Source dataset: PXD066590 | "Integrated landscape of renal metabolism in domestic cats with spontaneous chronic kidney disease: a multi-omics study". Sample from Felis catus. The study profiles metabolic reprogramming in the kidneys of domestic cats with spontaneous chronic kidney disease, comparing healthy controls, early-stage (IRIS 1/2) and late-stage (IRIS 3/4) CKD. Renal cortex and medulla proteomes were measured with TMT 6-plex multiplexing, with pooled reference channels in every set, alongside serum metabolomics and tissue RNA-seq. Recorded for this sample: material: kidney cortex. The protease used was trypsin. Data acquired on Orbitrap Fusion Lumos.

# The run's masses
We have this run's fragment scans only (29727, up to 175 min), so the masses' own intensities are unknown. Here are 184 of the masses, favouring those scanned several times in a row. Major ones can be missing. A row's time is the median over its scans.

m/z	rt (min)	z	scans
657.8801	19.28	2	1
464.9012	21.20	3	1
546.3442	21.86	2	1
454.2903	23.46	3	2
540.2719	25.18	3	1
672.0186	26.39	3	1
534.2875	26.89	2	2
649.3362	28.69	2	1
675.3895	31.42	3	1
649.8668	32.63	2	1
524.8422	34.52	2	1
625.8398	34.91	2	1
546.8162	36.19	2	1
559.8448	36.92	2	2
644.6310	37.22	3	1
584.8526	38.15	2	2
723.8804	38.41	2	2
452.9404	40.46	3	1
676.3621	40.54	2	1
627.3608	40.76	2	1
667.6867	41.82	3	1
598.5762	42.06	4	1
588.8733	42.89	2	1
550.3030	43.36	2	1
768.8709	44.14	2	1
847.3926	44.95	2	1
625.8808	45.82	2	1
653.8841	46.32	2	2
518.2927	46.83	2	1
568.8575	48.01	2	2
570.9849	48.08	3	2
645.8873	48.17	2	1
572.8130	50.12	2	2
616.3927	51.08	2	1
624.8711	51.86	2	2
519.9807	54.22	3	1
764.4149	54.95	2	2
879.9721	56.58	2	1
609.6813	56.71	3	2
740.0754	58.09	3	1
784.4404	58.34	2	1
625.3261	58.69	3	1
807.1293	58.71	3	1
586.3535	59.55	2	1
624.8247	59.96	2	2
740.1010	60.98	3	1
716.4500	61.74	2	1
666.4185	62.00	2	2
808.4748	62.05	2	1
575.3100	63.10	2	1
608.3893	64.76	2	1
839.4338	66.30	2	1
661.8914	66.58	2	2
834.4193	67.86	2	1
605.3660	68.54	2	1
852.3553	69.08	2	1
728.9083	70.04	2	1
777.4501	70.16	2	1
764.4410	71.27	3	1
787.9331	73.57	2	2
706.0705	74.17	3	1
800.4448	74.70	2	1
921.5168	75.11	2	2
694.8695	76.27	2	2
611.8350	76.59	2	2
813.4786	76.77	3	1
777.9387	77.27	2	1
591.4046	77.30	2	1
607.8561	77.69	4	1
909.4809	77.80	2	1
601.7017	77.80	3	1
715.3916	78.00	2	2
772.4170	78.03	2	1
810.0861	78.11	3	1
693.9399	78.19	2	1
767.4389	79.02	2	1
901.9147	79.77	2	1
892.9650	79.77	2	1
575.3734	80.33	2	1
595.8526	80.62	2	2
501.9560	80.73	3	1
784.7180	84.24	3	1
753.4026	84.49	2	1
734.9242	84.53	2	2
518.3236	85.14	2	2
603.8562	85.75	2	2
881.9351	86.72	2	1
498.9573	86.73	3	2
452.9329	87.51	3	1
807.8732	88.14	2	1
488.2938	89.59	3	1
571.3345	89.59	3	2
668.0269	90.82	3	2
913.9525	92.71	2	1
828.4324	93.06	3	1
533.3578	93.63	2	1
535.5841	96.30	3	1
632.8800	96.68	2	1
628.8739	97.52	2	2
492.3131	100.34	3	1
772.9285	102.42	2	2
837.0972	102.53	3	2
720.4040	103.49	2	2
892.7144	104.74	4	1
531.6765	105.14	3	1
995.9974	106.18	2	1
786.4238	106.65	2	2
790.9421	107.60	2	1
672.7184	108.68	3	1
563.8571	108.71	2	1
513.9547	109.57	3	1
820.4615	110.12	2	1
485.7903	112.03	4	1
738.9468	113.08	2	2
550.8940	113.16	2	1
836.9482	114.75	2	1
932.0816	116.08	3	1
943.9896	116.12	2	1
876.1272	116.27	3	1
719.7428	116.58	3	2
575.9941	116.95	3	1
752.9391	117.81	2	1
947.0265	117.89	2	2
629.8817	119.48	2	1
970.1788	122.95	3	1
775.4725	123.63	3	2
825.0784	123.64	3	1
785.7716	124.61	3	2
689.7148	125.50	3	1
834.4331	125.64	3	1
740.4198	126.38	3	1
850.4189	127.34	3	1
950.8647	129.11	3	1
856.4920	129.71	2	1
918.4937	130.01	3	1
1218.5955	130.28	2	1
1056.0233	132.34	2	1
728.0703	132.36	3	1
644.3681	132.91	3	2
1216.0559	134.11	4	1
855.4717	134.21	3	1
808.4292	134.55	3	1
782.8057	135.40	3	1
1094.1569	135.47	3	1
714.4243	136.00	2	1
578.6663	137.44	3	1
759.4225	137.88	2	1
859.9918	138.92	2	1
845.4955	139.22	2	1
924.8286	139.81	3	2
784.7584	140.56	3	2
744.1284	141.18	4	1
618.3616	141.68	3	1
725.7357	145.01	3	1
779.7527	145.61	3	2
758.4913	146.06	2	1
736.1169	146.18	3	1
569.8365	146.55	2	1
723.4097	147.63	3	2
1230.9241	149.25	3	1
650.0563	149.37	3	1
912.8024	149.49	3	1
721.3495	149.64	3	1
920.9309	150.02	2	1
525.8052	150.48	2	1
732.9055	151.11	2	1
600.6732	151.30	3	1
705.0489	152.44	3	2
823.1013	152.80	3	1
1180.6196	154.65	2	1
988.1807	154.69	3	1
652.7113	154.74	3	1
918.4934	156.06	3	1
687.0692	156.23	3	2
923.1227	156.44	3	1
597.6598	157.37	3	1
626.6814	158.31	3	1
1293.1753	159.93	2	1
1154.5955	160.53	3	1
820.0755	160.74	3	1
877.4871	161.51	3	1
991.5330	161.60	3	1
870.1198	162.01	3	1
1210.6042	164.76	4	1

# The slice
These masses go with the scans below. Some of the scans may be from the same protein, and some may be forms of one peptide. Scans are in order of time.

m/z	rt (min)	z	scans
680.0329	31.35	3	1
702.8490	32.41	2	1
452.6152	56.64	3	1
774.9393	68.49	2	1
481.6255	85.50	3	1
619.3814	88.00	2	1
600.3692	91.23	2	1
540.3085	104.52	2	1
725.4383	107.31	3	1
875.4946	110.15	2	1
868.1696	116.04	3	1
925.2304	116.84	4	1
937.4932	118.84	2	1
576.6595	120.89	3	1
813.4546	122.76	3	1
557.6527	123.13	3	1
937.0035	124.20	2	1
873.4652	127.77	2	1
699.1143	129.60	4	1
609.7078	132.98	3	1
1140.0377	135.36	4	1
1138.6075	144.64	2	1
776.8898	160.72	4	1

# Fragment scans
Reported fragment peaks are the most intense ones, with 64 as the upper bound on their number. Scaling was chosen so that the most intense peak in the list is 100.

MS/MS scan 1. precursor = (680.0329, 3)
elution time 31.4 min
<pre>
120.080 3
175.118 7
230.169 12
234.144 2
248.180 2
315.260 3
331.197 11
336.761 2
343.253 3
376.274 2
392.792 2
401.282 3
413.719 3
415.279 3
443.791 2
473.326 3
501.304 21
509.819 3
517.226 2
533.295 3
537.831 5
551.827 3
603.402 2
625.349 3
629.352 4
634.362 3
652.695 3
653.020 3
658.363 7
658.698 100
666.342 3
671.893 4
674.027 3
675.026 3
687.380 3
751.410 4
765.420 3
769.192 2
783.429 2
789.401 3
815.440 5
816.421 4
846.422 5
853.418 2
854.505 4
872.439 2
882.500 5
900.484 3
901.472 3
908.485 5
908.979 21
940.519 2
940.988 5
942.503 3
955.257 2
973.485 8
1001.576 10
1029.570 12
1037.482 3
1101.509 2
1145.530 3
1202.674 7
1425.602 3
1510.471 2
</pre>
Likeliest peptide: (+229.16)-LK(+229.16)EGDTM(+15.99)MGQQVAR - 98%
Protein: Prostaglandin reductase 1 (PTGR1, A0ABI7WHF4)
Annotated peaks: precursor-CH4SO^3 = 658.698, b5^2 = 501.304, whole tag = 230.169, y9-CH4SO = 973.485, y6 = 658.363, y1 = 175.118, b6^2 = 551.827, b1 = 343.253, b3^2 = 415.279, y7 = 789.401, a1 = 315.260, b7^2 = 625.349, precursor-H2O^3 = 674.027, y9 = 1037.482, y11-CH4SO = 1145.530, b4^2 = 443.791, y8-CH4SO = 872.439

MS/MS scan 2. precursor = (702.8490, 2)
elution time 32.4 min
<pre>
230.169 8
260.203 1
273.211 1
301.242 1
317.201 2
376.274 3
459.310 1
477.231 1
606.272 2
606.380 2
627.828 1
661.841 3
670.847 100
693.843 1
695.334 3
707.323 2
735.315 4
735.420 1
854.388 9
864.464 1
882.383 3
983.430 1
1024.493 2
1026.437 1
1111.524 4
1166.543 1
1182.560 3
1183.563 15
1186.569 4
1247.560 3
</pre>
Likeliest peptide: (+229.16)-SC(+57.02)EEFM(+15.99)K(+229.16) - 90%
Protein: Calbindin (CALB1, A0ABI7YN78)
Annotated peaks: precursor-CH4SO^2 = 670.847, a5 = 854.388, whole tag = 230.169, b4 = 735.315, b5 = 882.383, y1 = 376.274, b3 = 606.272, y3-CH4SO = 606.380, a4 = 707.323, b1 = 317.201, y6-CH4SO = 1024.493, y2-CH4SO = 459.310, y4-CH4SO = 735.420, b2 = 477.231, precursor-H2O^2 = 693.843, y5-CH4SO = 864.464

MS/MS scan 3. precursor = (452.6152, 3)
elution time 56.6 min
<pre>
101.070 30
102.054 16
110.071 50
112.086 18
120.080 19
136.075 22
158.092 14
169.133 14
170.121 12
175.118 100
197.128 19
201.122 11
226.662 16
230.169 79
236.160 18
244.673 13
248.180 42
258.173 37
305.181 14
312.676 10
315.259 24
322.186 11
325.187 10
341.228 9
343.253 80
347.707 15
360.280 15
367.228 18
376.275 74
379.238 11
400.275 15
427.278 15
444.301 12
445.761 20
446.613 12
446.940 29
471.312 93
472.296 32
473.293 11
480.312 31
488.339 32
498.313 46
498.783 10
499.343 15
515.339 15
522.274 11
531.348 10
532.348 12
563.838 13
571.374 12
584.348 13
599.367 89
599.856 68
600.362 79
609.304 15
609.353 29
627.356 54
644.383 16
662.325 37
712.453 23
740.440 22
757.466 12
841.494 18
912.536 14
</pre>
Likeliest peptide: (+229.16)-LQQLEALRR - 95% or (+229.16)-IQQLEALRR - 5%
Protein: Aldehyde dehydrogenase (ALDH3A2, A0ABI7XY13)
Annotated peaks, assuming the first: y1 = 175.118, b2 = 471.312, b3 = 599.367, b1 = 343.253, whole tag = 230.169, y5-NH3 = 627.356, y4-NH3 = 498.313, y4^2 = 258.173, imm. Q = 101.070, precursor-NH3^3 = 446.940, a1 = 315.259, b4 = 712.453, y6-NH3 = 740.440, b5 = 841.494, imm. R-NH3 = 112.086, imm. E = 102.054, y5 = 644.383, y4 = 515.339, y3-NH3 = 427.278, b6 = 912.536, y1-NH3 = 158.092, a3 = 571.374, precursor-H2O^3 = 446.613, y3 = 444.301, y6 = 757.466, y6^2 = 379.238, y8-NH3^2 = 498.783, ALR internal = 341.228

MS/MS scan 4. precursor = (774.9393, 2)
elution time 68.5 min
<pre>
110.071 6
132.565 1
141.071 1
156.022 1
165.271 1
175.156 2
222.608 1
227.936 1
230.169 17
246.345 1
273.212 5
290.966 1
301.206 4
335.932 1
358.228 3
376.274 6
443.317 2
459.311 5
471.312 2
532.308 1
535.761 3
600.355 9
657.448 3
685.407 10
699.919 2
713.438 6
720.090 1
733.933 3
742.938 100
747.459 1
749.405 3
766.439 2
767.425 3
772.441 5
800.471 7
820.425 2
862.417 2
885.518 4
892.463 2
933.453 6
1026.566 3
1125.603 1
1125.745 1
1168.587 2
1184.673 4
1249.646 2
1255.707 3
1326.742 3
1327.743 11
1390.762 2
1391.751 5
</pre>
Likeliest peptide: (+229.16)-AGLELSPEM(+15.99)K(+229.16) - 99%
Protein: Calbindin (CALB1, A0ABI7YN78)
Annotated peaks: precursor-CH4SO^2 = 742.938, whole tag = 230.169, y4-CH4SO = 685.407, b4 = 600.355, b6 = 800.471, y1 = 376.274, b5 = 713.438, y5-CH4SO = 772.441, a1 = 273.212, y2-CH4SO = 459.311, b1 = 301.206, y9-CH4SO = 1184.673, y6-CH4SO = 885.518, y4 = 749.405, b8 = 1026.566, b2 = 358.228, b3 = 471.312, a3 = 443.317

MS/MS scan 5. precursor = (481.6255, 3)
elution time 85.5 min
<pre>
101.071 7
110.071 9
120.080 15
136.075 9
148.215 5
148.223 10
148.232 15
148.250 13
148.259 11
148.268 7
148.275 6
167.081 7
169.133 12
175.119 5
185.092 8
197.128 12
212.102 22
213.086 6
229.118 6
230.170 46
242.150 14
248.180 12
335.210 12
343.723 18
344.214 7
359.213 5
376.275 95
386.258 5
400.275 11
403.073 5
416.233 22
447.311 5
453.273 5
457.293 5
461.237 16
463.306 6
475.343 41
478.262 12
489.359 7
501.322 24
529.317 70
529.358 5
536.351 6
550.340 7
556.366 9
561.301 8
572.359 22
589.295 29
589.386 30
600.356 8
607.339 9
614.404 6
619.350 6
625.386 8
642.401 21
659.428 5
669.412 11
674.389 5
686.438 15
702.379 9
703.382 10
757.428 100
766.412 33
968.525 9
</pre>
Likeliest peptide: (+229.16)-EGLLDPNVK(+229.16) - 99%
Protein: Exonuclease domain-containing protein (ERI3, A0ABI7ZPC0)
Annotated peaks: b5 = 757.428, y1 = 376.275, b3 = 529.317, whole tag = 230.170, y2 = 475.343, y3 = 589.386, a3 = 501.322, PN internal = 212.102, b2 = 416.233, y3-NH3 = 572.359, b4 = 642.401, y4^2 = 343.723, y4 = 686.438, y4-NH3^2 = 335.210, y4-NH3 = 669.412, b7 = 968.525, DP-CO internal = 185.092, DP internal = 213.086, LD internal = 229.118, a4 = 614.404, b1 = 359.213

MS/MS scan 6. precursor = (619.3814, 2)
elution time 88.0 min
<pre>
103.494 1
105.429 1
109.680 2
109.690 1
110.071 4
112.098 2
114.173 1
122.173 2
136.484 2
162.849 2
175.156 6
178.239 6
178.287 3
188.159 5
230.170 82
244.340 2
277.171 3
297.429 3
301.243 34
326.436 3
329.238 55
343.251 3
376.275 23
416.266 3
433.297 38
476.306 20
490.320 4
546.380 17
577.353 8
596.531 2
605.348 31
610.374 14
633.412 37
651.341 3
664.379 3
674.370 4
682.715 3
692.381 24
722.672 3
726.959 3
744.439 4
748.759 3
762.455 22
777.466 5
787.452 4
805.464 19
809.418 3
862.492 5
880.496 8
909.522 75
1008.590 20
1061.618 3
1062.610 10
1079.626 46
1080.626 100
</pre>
Likeliest peptide: (+229.16)-VFESIGK(+229.16) - 99%
Protein: Prohibitin (PHB, A8WA76)
Annotated peaks: whole tag = 230.170, y6 = 909.522, b1 = 329.238, y2 = 433.297, y4 = 633.412, a1 = 301.243, b3 = 605.348, b4 = 692.381, y1 = 376.275, y5 = 762.455, b2 = 476.306, b5 = 805.464, y3 = 546.380, precursor-H2O^2 = 610.374, a3 = 577.353, a5 = 777.466, b6 = 862.492, y5-H2O = 744.439, b4-H2O = 674.370, b5-H2O = 787.452, y2-NH3 = 416.266

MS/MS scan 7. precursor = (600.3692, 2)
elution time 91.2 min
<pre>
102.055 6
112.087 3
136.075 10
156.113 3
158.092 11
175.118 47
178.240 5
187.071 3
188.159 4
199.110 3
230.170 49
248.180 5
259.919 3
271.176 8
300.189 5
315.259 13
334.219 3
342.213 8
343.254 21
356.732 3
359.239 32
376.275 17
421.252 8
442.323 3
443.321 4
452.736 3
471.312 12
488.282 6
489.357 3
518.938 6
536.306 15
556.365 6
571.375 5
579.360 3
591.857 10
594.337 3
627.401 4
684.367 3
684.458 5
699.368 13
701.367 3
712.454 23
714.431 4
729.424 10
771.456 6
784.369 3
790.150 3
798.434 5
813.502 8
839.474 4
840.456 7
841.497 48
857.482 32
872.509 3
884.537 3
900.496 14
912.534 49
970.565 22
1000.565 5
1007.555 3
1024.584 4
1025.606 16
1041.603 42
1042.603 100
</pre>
Relative to scan 3, this peptide measures about 156.10 Da lighter. The peaks in common include that scan's b1, b2, b4, b5, b6 and y1. Moved by the same mass: that scan's y4 to 359.239 (y3 here), y5 to 488.282 (y4 here).
Likeliest peptide: (+229.16)-LQQLEALR - 95% or (+229.16)-IQQLEALR - 5%
Protein: Aldehyde dehydrogenase (ALDH3A2, A0ABI7XY13)
Annotated peaks, assuming the first: whole tag = 230.170, b6 = 912.534, b5 = 841.497, y1 = 175.118, y7 = 857.482, y3 = 359.239, b4 = 712.454, b1 = 343.254, a1 = 315.259, b2 = 471.312, y1-NH3 = 158.092, precursor-NH3^2 = 591.857, y6 = 729.424, y3-NH3 = 342.213, a5 = 813.502, y2-NH3 = 271.176, y7-NH3 = 840.456, y4 = 488.282, imm. E = 102.055, a3 = 571.375, a4 = 684.458, y7-H2O = 839.474, a2 = 443.321, imm. R-NH3 = 112.087, a6 = 884.537

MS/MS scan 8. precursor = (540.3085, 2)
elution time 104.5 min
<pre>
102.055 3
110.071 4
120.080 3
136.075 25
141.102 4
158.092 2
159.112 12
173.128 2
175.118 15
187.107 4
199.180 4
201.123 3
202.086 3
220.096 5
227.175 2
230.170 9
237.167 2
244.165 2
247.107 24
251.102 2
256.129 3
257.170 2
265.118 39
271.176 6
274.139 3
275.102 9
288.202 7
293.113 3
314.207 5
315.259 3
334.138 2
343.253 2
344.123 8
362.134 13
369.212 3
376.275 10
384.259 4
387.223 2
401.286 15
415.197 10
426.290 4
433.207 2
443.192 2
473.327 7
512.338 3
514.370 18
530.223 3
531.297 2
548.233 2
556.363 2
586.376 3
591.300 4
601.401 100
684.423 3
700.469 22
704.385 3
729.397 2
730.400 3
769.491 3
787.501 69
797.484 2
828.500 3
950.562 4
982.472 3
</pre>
Likeliest peptide: none found

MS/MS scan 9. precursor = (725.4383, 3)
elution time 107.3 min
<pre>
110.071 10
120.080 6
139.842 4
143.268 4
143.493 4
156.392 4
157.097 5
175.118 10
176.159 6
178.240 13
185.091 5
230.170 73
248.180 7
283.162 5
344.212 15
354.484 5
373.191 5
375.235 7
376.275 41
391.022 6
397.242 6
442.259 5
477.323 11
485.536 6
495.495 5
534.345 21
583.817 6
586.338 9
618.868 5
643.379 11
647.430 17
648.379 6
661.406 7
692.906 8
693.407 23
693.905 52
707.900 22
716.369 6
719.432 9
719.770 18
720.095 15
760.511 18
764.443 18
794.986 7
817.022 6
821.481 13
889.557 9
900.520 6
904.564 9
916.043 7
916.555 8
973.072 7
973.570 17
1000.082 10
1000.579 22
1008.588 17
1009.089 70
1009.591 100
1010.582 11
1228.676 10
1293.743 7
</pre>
Likeliest peptide: (+229.16)-NLEVNK(+229.16)EELLGTK(+229.16) - 99%
Protein: Small ribosomal subunit protein mS35 mitochondrial conserved domain-containing protein (MRPS35, A0ABI7XJM2)
Annotated peaks: whole tag = 230.170, y1 = 376.275, y7-H2O = 1000.579, b8^2 = 707.900, y3 = 534.345, y5 = 760.511, precursor-H2O^3 13C = 719.770, b9^2 = 764.443, y4 = 647.430, b1 = 344.212, y2 = 477.323, b7^2 = 643.379, b3 = 586.338, precursor-H2O^3 = 719.432, y6 = 889.557, y10^2 = 794.986, y12^2 = 916.043

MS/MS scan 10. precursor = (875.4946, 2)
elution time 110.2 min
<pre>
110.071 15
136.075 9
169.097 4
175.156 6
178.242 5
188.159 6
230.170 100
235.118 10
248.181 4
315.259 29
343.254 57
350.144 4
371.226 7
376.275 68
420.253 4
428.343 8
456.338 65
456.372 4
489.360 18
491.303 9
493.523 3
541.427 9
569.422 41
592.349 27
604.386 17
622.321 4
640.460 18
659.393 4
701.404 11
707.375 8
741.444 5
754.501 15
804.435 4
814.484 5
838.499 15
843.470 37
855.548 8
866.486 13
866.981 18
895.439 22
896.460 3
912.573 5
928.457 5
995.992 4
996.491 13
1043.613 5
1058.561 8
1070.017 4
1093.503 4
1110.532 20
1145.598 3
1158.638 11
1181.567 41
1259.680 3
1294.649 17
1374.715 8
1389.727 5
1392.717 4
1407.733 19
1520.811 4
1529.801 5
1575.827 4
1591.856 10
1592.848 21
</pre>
Likeliest peptide: (+229.16)-ILIANTGMDTDK(+229.16) - 99%
Protein: T-complex protein 1 subunit beta (CCT2, A0ABI7WXP9)
Annotated peaks: whole tag = 230.170, y1 = 376.275, b2 = 456.338, b1 = 343.254, y9 = 1181.567, b3 = 569.422, a1 = 315.259, y3 = 592.349, y6 = 895.439, y8 = 1110.532, y11 = 1407.733, precursor-NH3^2 = 866.981, b4 = 640.460, y10 = 1294.649, b5 = 754.501, precursor-H2O^2 = 866.486, y7 = 996.491, b9 = 1158.638, a3 = 541.427, y2 = 491.303, a2 = 428.343, b11 = 1374.715, b6 = 855.548, y4 = 707.375, b8 = 1043.613, b7 = 912.573, y11-H2O = 1389.727, y8-NH3 = 1093.503, b10 = 1259.680

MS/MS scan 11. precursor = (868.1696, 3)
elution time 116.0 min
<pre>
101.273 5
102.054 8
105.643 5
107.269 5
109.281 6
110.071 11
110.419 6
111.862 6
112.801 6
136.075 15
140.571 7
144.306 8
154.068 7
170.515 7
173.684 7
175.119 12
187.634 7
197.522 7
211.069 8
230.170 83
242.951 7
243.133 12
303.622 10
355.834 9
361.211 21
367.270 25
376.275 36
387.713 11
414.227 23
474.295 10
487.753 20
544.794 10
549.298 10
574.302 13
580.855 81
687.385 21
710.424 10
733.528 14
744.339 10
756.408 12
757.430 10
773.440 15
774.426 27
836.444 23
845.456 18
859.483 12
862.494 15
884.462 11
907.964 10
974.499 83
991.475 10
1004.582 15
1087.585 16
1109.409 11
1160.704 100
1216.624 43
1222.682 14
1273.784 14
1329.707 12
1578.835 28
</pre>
Likeliest peptide: (+229.16)-ESQISAEIELLPTNDK(+229.16)K(+229.16) - 99%
Protein: AP-2 complex subunit mu (AP2M1, A0ABI7Z592)
Annotated peaks: y6 = 1160.704, b7 = 974.499, whole tag = 230.170, y6^2 = 580.855, b9 = 1216.624, y1 = 376.275, b5 = 774.426, y2^2 = 367.270, b4 = 687.385, b6 = 845.456, b8 = 1087.585, precursor-NH3^3 = 862.494, y7 = 1273.784, y2 = 733.528, b3 = 574.302, EI internal = 243.133, b10 = 1329.707, b5-H2O = 756.408, imm. E = 102.054

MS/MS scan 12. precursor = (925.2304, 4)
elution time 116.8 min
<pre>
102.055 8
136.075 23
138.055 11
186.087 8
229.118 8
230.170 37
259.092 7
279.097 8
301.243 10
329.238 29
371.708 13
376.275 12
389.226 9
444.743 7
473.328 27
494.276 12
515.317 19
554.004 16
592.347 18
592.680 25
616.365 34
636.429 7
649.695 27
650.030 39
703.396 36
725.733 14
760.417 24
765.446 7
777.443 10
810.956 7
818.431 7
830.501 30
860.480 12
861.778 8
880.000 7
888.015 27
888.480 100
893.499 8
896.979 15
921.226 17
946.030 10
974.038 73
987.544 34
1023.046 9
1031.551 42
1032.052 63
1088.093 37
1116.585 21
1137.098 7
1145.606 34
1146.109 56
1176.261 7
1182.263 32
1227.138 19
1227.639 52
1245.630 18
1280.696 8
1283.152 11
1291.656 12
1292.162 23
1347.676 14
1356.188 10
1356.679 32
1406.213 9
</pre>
Likeliest peptide: (+229.16)-VWTSGQVEEYDLDGDDINSRVEMK(+229.16)PK(+229.16) - 99%
Protein: Aquaporin-1 (AQP1, A0ABI7XLC5)
Annotated peaks: b6 = 888.480, y13^2 = 974.038, y14^2 13C = 1032.052, y16^2 13C = 1146.109, y17^2 13C = 1227.639, y14^2 = 1031.551, y13^3 13C = 650.030, y15^2 = 1088.093, whole tag = 230.170, b4 = 703.396, b7 = 987.544, b3 = 616.365, y16^2 = 1145.606, y10^2 = 830.501, b1 = 329.238, y13^3 = 649.695, y11^2 = 888.015, y2 = 473.328, y11^3 13C = 592.680, b5 = 760.417, imm. Y = 136.075, y18^2 13C = 1292.162, b8 = 1116.585, y17^2 = 1227.138, b2 = 515.317, y11^3 = 592.347, b9 = 1245.630, y10^3 = 554.004, y19-NH3^2 = 1347.676, y15^3 = 725.733, y1 = 376.275, y18^2 = 1291.656, a6 = 860.480, y18-NH3^2 = 1283.152, y19^2 = 1356.188, a1 = 301.243, y14-NH3^2 = 1023.046, GQ internal = 186.087, VE internal = 229.118, imm. E = 102.055, YD internal = 279.097, y9-NH3^2 = 765.446, EE internal = 259.092, y16-NH3^2 = 1137.098, y17^3 = 818.431

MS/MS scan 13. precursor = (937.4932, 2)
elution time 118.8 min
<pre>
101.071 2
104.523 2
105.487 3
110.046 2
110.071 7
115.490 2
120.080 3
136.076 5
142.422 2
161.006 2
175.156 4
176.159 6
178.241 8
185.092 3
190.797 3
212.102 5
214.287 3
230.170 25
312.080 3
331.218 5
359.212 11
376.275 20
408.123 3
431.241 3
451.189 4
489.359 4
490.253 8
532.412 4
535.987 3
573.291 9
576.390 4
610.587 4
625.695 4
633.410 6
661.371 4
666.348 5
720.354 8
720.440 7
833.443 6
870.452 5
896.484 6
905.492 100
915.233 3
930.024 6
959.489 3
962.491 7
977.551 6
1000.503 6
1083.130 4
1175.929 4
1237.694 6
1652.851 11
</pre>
Likeliest peptide: (+229.16)-EMM(+15.99)FLEQSGSLK(+229.16) - 98%
Protein: L-gulonate 3-dehydrogenase (CRYL1, A0ABI7YSW0)
Annotated peaks: precursor-CH4SO^2 = 905.492, whole tag = 230.170, y1 = 376.275, b1 = 359.212, b3-CH4SO = 573.291, b2 = 490.253, b4-CH4SO = 720.354, y5 = 720.440, y4 = 633.410, y9 = 1237.694, b5-CH4SO = 833.443, y7 = 977.551, a1 = 331.218, y2 = 489.359, y3 = 576.390, imm. F = 120.080, imm. Q = 101.071

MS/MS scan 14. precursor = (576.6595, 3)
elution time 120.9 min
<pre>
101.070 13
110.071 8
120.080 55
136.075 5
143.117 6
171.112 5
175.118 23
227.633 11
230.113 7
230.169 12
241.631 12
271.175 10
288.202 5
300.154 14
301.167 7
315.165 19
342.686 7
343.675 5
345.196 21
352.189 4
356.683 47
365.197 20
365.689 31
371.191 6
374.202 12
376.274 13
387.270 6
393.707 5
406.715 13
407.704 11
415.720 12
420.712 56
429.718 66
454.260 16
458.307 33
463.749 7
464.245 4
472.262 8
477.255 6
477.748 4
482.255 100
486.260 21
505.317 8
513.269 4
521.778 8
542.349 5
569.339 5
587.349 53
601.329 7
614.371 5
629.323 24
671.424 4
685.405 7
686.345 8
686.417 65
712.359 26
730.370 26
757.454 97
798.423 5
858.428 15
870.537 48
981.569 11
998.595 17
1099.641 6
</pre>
Likeliest peptide: (+229.16)-DHFTQLAVEAVLR - 99%
Protein: T-complex protein 1 subunit beta (CCT2, A0ABI7WXP9)
Annotated peaks: b2 = 482.255, y7 = 757.454, b5^2 = 429.718, y6 = 686.417, b5-H2O^2 = 420.712, imm. F = 120.080, y5 = 587.349, y8 = 870.537, b4-H2O^2 = 356.683, y4 = 458.307, b4^2 = 365.689, b4 = 730.370, b4-H2O = 712.359, b3 = 629.323, y1 = 175.118, b1 = 345.196, b6^2 = 486.260, b3^2 = 315.165, y9 = 998.595, a2 = 454.260, b5 = 858.428, AVE internal = 300.154, imm. Q = 101.070, b2^2 = 241.631, whole tag = 230.169, y9-NH3 = 981.569, y2-NH3 = 271.175, imm. H = 110.071, b7^2 = 521.778, a3 = 601.329, TQ internal = 230.113, y10 = 1099.641, y3 = 387.270, AV-CO internal = 143.117, AVEA internal = 371.191, b6-H2O^2 = 477.255, y2 = 288.202, y5-H2O = 569.339, AV internal = 171.112, b6-NH3^2 = 477.748, b7-NH3^2 = 513.269, b2-H2O = 464.245

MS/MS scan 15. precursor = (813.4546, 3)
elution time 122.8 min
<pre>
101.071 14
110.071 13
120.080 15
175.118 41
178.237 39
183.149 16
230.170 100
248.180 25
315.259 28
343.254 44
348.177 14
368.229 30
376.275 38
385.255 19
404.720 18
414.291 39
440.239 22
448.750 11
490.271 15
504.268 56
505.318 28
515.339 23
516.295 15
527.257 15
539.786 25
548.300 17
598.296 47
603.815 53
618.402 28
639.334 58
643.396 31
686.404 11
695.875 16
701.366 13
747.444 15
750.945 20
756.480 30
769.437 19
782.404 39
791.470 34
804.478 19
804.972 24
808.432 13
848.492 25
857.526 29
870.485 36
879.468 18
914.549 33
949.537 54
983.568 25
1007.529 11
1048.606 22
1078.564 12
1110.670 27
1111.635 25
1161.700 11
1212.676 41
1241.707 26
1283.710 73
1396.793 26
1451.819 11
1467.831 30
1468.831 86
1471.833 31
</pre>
Likeliest peptide: (+229.16)-C(+57.02)HAPLAQAQALVTTELEK(+229.16) - 99%
Protein: Protein FAM136A (FAM136A, A0ABI7X973)
Annotated peaks: whole tag = 230.170, b10^2 = 639.334, b7^2 = 504.268, y6 = 949.537, b9^2 = 603.815, b3 = 598.296, y1 = 376.275, y3 = 618.402, y2 = 505.318, b8^2 = 539.786, y5 = 848.492, b6^2 = 440.239, y7 = 1048.606, b6 = 879.468, b5^2 = 404.720, b11^2 = 695.875, y4 = 747.444, y7-NH3^2 = 516.295, b2 = 527.257, b4^2 = 348.177, imm. Q = 101.071, b5 = 808.432, imm. H = 110.071, b8 = 1078.564, b7 = 1007.529, y8 = 1161.700
Likely interfering peptide: (+229.16)-LATQLTGPVMPIR, 2+, precursor 813.48. Ions: y1 = 175.118, y3 = 385.255, b2 = 414.291, b3 = 515.339, b4 = 643.396, b5 = 756.480, y7 = 769.437, b6 = 857.526, y8 = 870.485, b7 = 914.549, y9 = 983.568, b9 = 1110.670, y10 = 1111.635, y11 = 1212.676, b10 = 1241.707, y12 = 1283.710

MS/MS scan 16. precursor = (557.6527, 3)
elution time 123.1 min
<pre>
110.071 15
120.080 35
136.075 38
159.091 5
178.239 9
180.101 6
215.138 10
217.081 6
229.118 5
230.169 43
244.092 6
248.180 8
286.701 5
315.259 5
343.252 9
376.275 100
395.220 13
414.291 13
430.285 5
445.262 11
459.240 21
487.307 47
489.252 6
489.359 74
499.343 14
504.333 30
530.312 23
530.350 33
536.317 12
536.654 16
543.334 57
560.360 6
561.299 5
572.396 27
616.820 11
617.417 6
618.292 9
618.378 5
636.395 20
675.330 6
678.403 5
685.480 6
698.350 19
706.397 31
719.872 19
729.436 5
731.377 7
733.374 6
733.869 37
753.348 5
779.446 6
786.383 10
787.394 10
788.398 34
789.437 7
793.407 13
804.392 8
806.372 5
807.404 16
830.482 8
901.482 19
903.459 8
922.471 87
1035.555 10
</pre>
Likeliest peptide: (+229.16)-LAEYTDLM(+15.99)LK(+229.16) - 99%
Protein: Calbindin (CALB1, A0ABI7YN78)
Annotated peaks: y1 = 376.275, b6 = 922.471, y2 = 489.359, b3 = 543.334, whole tag = 230.169, imm. Y = 136.075, b4 = 706.397, y3-CH4SO = 572.396, y3 = 636.395, precursor-CH4SO^3 13C = 536.654, b2 = 414.291, precursor-CH4SO^3 = 536.317, b7 = 1035.555, b1 = 343.252, b5-H2O = 789.437, y4-CH4SO = 685.480, a4 = 678.403, a1 = 315.259

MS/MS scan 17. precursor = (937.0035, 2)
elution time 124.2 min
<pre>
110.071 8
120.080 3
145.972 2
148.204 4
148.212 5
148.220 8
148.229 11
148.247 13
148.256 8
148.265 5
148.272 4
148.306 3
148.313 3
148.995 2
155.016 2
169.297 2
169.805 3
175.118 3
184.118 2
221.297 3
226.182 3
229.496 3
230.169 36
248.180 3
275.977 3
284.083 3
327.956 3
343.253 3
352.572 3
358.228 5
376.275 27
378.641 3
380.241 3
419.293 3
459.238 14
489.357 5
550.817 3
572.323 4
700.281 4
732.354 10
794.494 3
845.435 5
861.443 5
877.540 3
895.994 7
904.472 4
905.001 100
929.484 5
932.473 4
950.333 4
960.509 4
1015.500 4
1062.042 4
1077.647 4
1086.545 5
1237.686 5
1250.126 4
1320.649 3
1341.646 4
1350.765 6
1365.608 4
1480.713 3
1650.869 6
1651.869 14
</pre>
Likeliest peptide: (+229.16)-GGDLC(+57.02)LSM(+15.99)ASFLK(+229.16) - 99%
Protein: Acyl-CoA thioesterase 2 (LOC101092274, A0ABI8A1C5)
Annotated peaks: precursor-CH4SO^2 = 905.001, whole tag = 230.169, y1 = 376.275, b3 = 459.238, b5 = 732.354, y10-CH4SO = 1350.765, b6 = 845.435, b9-CH4SO = 1086.545, y2 = 489.357, b7 = 932.473, y8-CH4SO = 1077.647, a7 = 904.472, b4 = 572.323, b8-CH4SO = 1015.500, b11-CH4SO = 1320.649, y5 = 794.494, imm. F = 120.080

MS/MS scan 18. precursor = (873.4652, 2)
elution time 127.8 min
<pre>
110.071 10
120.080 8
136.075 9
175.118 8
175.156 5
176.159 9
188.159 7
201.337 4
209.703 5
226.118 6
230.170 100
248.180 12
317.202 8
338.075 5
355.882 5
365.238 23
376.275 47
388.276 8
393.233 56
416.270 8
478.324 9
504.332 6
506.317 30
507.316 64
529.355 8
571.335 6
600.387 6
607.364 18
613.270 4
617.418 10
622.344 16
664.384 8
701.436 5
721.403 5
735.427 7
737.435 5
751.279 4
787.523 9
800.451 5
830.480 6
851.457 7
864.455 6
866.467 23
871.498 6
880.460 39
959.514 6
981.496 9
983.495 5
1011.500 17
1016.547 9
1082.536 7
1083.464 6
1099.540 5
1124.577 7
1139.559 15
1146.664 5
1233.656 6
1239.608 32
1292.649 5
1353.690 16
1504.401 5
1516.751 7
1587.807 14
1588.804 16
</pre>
Likeliest peptide: (+229.16)-YITGTDMLDMK(+229.16) - 99%
Protein: GOLD domain-containing protein (TMED5, A0ABI7XS78)
Annotated peaks: whole tag = 230.170, y2 = 507.316, b1 = 393.233, y1 = 376.275, b6 = 880.460, b9 = 1239.608, b2 = 506.317, a1 = 365.238, y5 = 866.467, b3 = 607.364, b7 = 1011.500, y3 = 622.344, y10 = 1353.690, y8 = 1139.559, a2 = 478.324, y6 = 981.496, imm. Y = 136.075, b4 = 664.384, b8 = 1124.577, y7 = 1082.536, y4 = 735.427, precursor-H2O^2 = 864.455

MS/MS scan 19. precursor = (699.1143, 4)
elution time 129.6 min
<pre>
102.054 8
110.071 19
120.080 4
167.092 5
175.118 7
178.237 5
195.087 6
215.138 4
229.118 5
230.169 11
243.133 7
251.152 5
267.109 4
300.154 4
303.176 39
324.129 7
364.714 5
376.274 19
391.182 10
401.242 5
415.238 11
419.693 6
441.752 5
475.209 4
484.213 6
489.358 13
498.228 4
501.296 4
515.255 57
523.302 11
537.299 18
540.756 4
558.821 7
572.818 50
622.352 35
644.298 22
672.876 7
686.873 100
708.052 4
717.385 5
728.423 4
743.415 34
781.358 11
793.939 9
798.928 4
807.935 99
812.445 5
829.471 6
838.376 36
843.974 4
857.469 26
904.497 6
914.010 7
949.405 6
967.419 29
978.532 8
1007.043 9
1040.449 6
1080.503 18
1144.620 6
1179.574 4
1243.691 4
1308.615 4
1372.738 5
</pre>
Likeliest peptide: (+229.16)-RDVQTPFAVELEVLEGHEPDAGR - 99%
Protein: Acyl-CoA thioesterase 2 (LOC101092274, A0ABI8A1C5)
Annotated peaks: b10^2 = 686.873, b12^2 = 807.935, y5 = 515.255, b8^2 = 572.818, y3 = 303.176, y8 = 838.376, b9^2 = 622.352, b11^2 = 743.415, y9 = 967.419, b13^2 = 857.469, y6 = 644.298, imm. H = 110.071, b7^2 = 537.299, y10 = 1080.503, whole tag = 230.169, y7 = 781.358, b5^2 = 415.238, y7^2 = 391.182, b16^2 = 1007.043, imm. E = 102.054, b15^2 = 978.532, b14^2 = 914.010, y1 = 175.118, EL internal = 243.133, EGH internal = 324.129, y8^2 = 419.693, y9-H2O = 949.405, b8 = 1144.620, GH internal = 195.087, y9^2 = 484.213, b5 = 829.471, b2^2 = 251.152, b17^3 = 717.385, b10 = 1372.738, b4^2 = 364.714, b5-NH3 = 812.445, VE internal = 229.118, GH-CO internal = 167.092, y11 = 1179.574, imm. F = 120.080, b12-H2O^2 = 798.928, y5-NH3 = 498.228, HE internal = 267.109, EL-CO internal = 215.138, y10^2 = 540.756, b9 = 1243.691, AVE internal = 300.154, b2 = 501.296, y12 = 1308.615, b4 = 728.423, y9-H2O^2 = 475.209

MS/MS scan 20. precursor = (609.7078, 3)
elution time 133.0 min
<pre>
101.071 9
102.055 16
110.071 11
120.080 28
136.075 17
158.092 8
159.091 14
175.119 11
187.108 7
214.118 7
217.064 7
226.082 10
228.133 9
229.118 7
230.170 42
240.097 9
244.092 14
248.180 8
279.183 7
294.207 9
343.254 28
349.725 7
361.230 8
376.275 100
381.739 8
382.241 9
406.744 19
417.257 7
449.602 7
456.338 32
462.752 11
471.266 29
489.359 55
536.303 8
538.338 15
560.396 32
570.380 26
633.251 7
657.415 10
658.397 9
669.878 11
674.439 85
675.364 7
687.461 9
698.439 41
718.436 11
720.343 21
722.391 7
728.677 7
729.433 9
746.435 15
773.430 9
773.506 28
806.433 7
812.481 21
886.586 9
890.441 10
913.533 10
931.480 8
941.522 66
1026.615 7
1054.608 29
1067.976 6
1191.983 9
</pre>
Likeliest peptide: (+229.16)-ILNQNELVNALK(+229.16) - 99%
Protein: EGF domain-specific O-linked N-acetylglucosamine transferase (EOGT, A0ABI7W5S2)
Annotated peaks: y1 = 376.275, y4 = 674.439, b6 = 941.522, y2 = 489.359, whole tag = 230.170, b4 = 698.439, y3 = 560.396, b2 = 456.338, b7 = 1054.608, b1 = 343.254, y5 = 773.506, b3 = 570.380, b5 = 812.481, imm. E = 102.055, NE internal = 244.092, a6 = 913.533, NE-H2O internal = 226.082, y4-NH3 = 657.415, imm. Q = 101.071, LN internal = 228.133, y6 = 886.586, a7 = 1026.615, VN internal = 214.118

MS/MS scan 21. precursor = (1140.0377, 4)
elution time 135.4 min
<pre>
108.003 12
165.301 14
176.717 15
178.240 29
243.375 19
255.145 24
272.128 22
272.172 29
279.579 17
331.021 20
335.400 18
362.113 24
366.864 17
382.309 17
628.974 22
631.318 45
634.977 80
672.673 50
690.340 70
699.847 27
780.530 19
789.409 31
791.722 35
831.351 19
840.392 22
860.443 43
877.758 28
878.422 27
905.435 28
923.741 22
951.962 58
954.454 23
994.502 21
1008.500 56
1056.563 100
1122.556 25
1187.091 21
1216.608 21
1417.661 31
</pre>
Likeliest peptide: none found

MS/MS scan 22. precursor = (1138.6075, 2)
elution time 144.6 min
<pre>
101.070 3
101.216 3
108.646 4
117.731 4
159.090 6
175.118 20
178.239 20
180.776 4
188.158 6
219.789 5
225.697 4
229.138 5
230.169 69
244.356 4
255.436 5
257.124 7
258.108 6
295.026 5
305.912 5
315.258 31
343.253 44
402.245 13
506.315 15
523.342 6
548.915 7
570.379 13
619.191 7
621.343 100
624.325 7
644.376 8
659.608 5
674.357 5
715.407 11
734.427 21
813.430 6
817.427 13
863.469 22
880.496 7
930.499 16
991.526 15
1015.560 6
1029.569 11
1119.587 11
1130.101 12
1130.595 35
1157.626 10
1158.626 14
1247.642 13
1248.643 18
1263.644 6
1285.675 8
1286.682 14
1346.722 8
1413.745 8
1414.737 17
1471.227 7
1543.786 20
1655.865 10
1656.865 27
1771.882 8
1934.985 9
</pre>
Likeliest peptide: (+229.16)-LYDIEQQQVTNALENIR - 99%
Protein: L-gulonate 3-dehydrogenase (CRYL1, A0ABI7YSW0)
Annotated peaks: b3 = 621.343, whole tag = 230.169, b1 = 343.253, a1 = 315.258, b5 = 863.469, b4 = 734.427, y1 = 175.118, b11-H2O = 1543.786, b8 13C = 1248.643, y8 = 930.499, b2 = 506.315, b6 = 991.526, b8 = 1247.642, y3 = 402.245, precursor-NH3^2 = 1130.101, y9 = 1029.569, b7 = 1119.587, y6 = 715.407, y14 = 1655.865, y10 = 1157.626, y12 = 1413.745, y5 = 644.376, y11 = 1285.675, b9 = 1346.722, QQ internal = 257.124, EQ internal = 258.108, imm. Q = 101.070

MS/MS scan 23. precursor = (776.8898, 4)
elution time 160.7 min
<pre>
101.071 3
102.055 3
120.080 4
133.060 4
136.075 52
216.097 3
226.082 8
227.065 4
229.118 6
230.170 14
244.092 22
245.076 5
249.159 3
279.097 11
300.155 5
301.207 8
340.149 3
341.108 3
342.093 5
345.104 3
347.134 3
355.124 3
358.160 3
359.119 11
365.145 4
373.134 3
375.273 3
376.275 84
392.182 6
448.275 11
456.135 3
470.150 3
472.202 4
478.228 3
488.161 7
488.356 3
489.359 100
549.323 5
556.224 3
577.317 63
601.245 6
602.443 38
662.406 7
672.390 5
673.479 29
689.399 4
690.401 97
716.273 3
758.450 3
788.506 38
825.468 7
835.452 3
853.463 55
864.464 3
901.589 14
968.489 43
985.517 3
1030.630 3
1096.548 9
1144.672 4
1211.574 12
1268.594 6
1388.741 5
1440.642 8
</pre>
Likeliest peptide: (+229.16)-AFELYDQDGN(+0.98)GYIDENELDALLK(+229.16) - 95%
Protein: Calbindin (CALB1, A0ABI7YN78)
Annotated peaks: y2 = 489.359, b4 = 690.401, y1 = 376.275, b3 = 577.317, b5 = 853.463, imm. Y = 136.075, b6 = 968.489, y5 = 788.506, y3 = 602.443, y4 = 673.479, DQ internal = 244.092, y6 = 901.589, whole tag = 230.170, b8 = 1211.574, YD internal = 279.097, b2 = 448.275, DQD internal = 359.119, b7 = 1096.548, b1 = 301.207, b11 = 1440.642, a5 = 825.468, a4 = 662.406, DENE internal = 488.161, b9 = 1268.594, ID internal = 229.118, LYD internal = 392.182, DE internal = 245.076, a3 = 549.323, y10 = 1388.741, b4-H2O = 672.390, LDA internal = 300.155, y8 = 1144.672, DE-H2O internal = 227.065, IDEN internal = 472.202, imm. F = 120.080, DQ-CO internal = 216.097, IDE-H2O internal = 340.149, imm. E = 102.055, IDE internal = 358.160, y7 = 1030.630, DGN(+0.98)G internal = 345.104, b5-H2O = 835.452, ENE internal = 373.134, imm. Q = 101.071, ENE-H2O internal = 355.124

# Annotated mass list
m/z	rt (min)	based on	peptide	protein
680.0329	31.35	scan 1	(+229.16)-LK(+229.16)EGDTM(+15.99)MGQQVAR	PTGR1
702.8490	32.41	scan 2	(+229.16)-SC(+57.02)EEFM(+15.99)K(+229.16)	CALB1
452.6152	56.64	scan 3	(+229.16)-LQQLEALRR	ALDH3A2
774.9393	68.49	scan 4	(+229.16)-AGLELSPEM(+15.99)K(+229.16)	CALB1
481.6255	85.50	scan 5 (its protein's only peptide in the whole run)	(+229.16)-EGLLDPNVK(+229.16)	ERI3 (rests on one peptide)
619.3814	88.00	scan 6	(+229.16)-VFESIGK(+229.16)	PHB
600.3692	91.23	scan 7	(+229.16)-LQQLEALR	ALDH3A2
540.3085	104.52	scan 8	no label	-
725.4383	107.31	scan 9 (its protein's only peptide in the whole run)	(+229.16)-NLEVNK(+229.16)EELLGTK(+229.16)	MRPS35 (rests on one peptide)
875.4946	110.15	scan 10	(+229.16)-ILIANTGMDTDK(+229.16)	CCT2
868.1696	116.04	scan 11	(+229.16)-ESQISAEIELLPTNDK(+229.16)K(+229.16)	AP2M1
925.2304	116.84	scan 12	(+229.16)-VWTSGQVEEYDLDGDDINSRVEMK(+229.16)PK(+229.16)	AQP1
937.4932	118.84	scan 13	(+229.16)-EMM(+15.99)FLEQSGSLK(+229.16)	CRYL1
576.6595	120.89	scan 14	(+229.16)-DHFTQLAVEAVLR	CCT2
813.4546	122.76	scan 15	(+229.16)-C(+57.02)HAPLAQAQALVTTELEK(+229.16)	FAM136A
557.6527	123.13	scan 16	(+229.16)-LAEYTDLM(+15.99)LK(+229.16)	CALB1
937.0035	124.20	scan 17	(+229.16)-GGDLC(+57.02)LSM(+15.99)ASFLK(+229.16)	Acyl-CoA thioesterase 2 (A0ABI8A1C5)
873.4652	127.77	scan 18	(+229.16)-YITGTDMLDMK(+229.16)	TMED5
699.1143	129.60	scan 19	(+229.16)-RDVQTPFAVELEVLEGHEPDAGR	Acyl-CoA thioesterase 2 (A0ABI8A1C5)
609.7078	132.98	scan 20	(+229.16)-ILNQNELVNALK(+229.16)	EOGT
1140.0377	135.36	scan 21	no label	-
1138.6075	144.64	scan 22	(+229.16)-LYDIEQQQVTNALENIR	CRYL1
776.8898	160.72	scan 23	(+229.16)-AFELYDQDGN(+0.98)GYIDENELDALLK(+229.16)	CALB1

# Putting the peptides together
- Scans 2, 4, 16 and 23: 4 peptides of Calbindin (CALB1, A0ABI7YN78). These scans cover residues 50-59, 99-105, 143-152 and 194-216 of its 261 residues.
- Scans 3 and 7: 2 peptides of Aldehyde dehydrogenase (ALDH3A2, A0ABI7XY13). These scans cover residues 24-32 of its 515 residues.
- Scans 10 and 14: 2 peptides of T-complex protein 1 subunit beta (CCT2, A0ABI7WXP9). These scans cover residues 177-189 and 237-248 of its 535 residues.
- Scans 13 and 22: 2 peptides of L-gulonate 3-dehydrogenase (CRYL1, A0ABI7YSW0). These scans cover residues 34-50 and 52-63 of its 319 residues.
- Scans 17 and 19: 2 peptides of Acyl-CoA thioesterase 2 (LOC101092274, A0ABI8A1C5). These scans cover residues 134-156 and 272-284 of its 457 residues.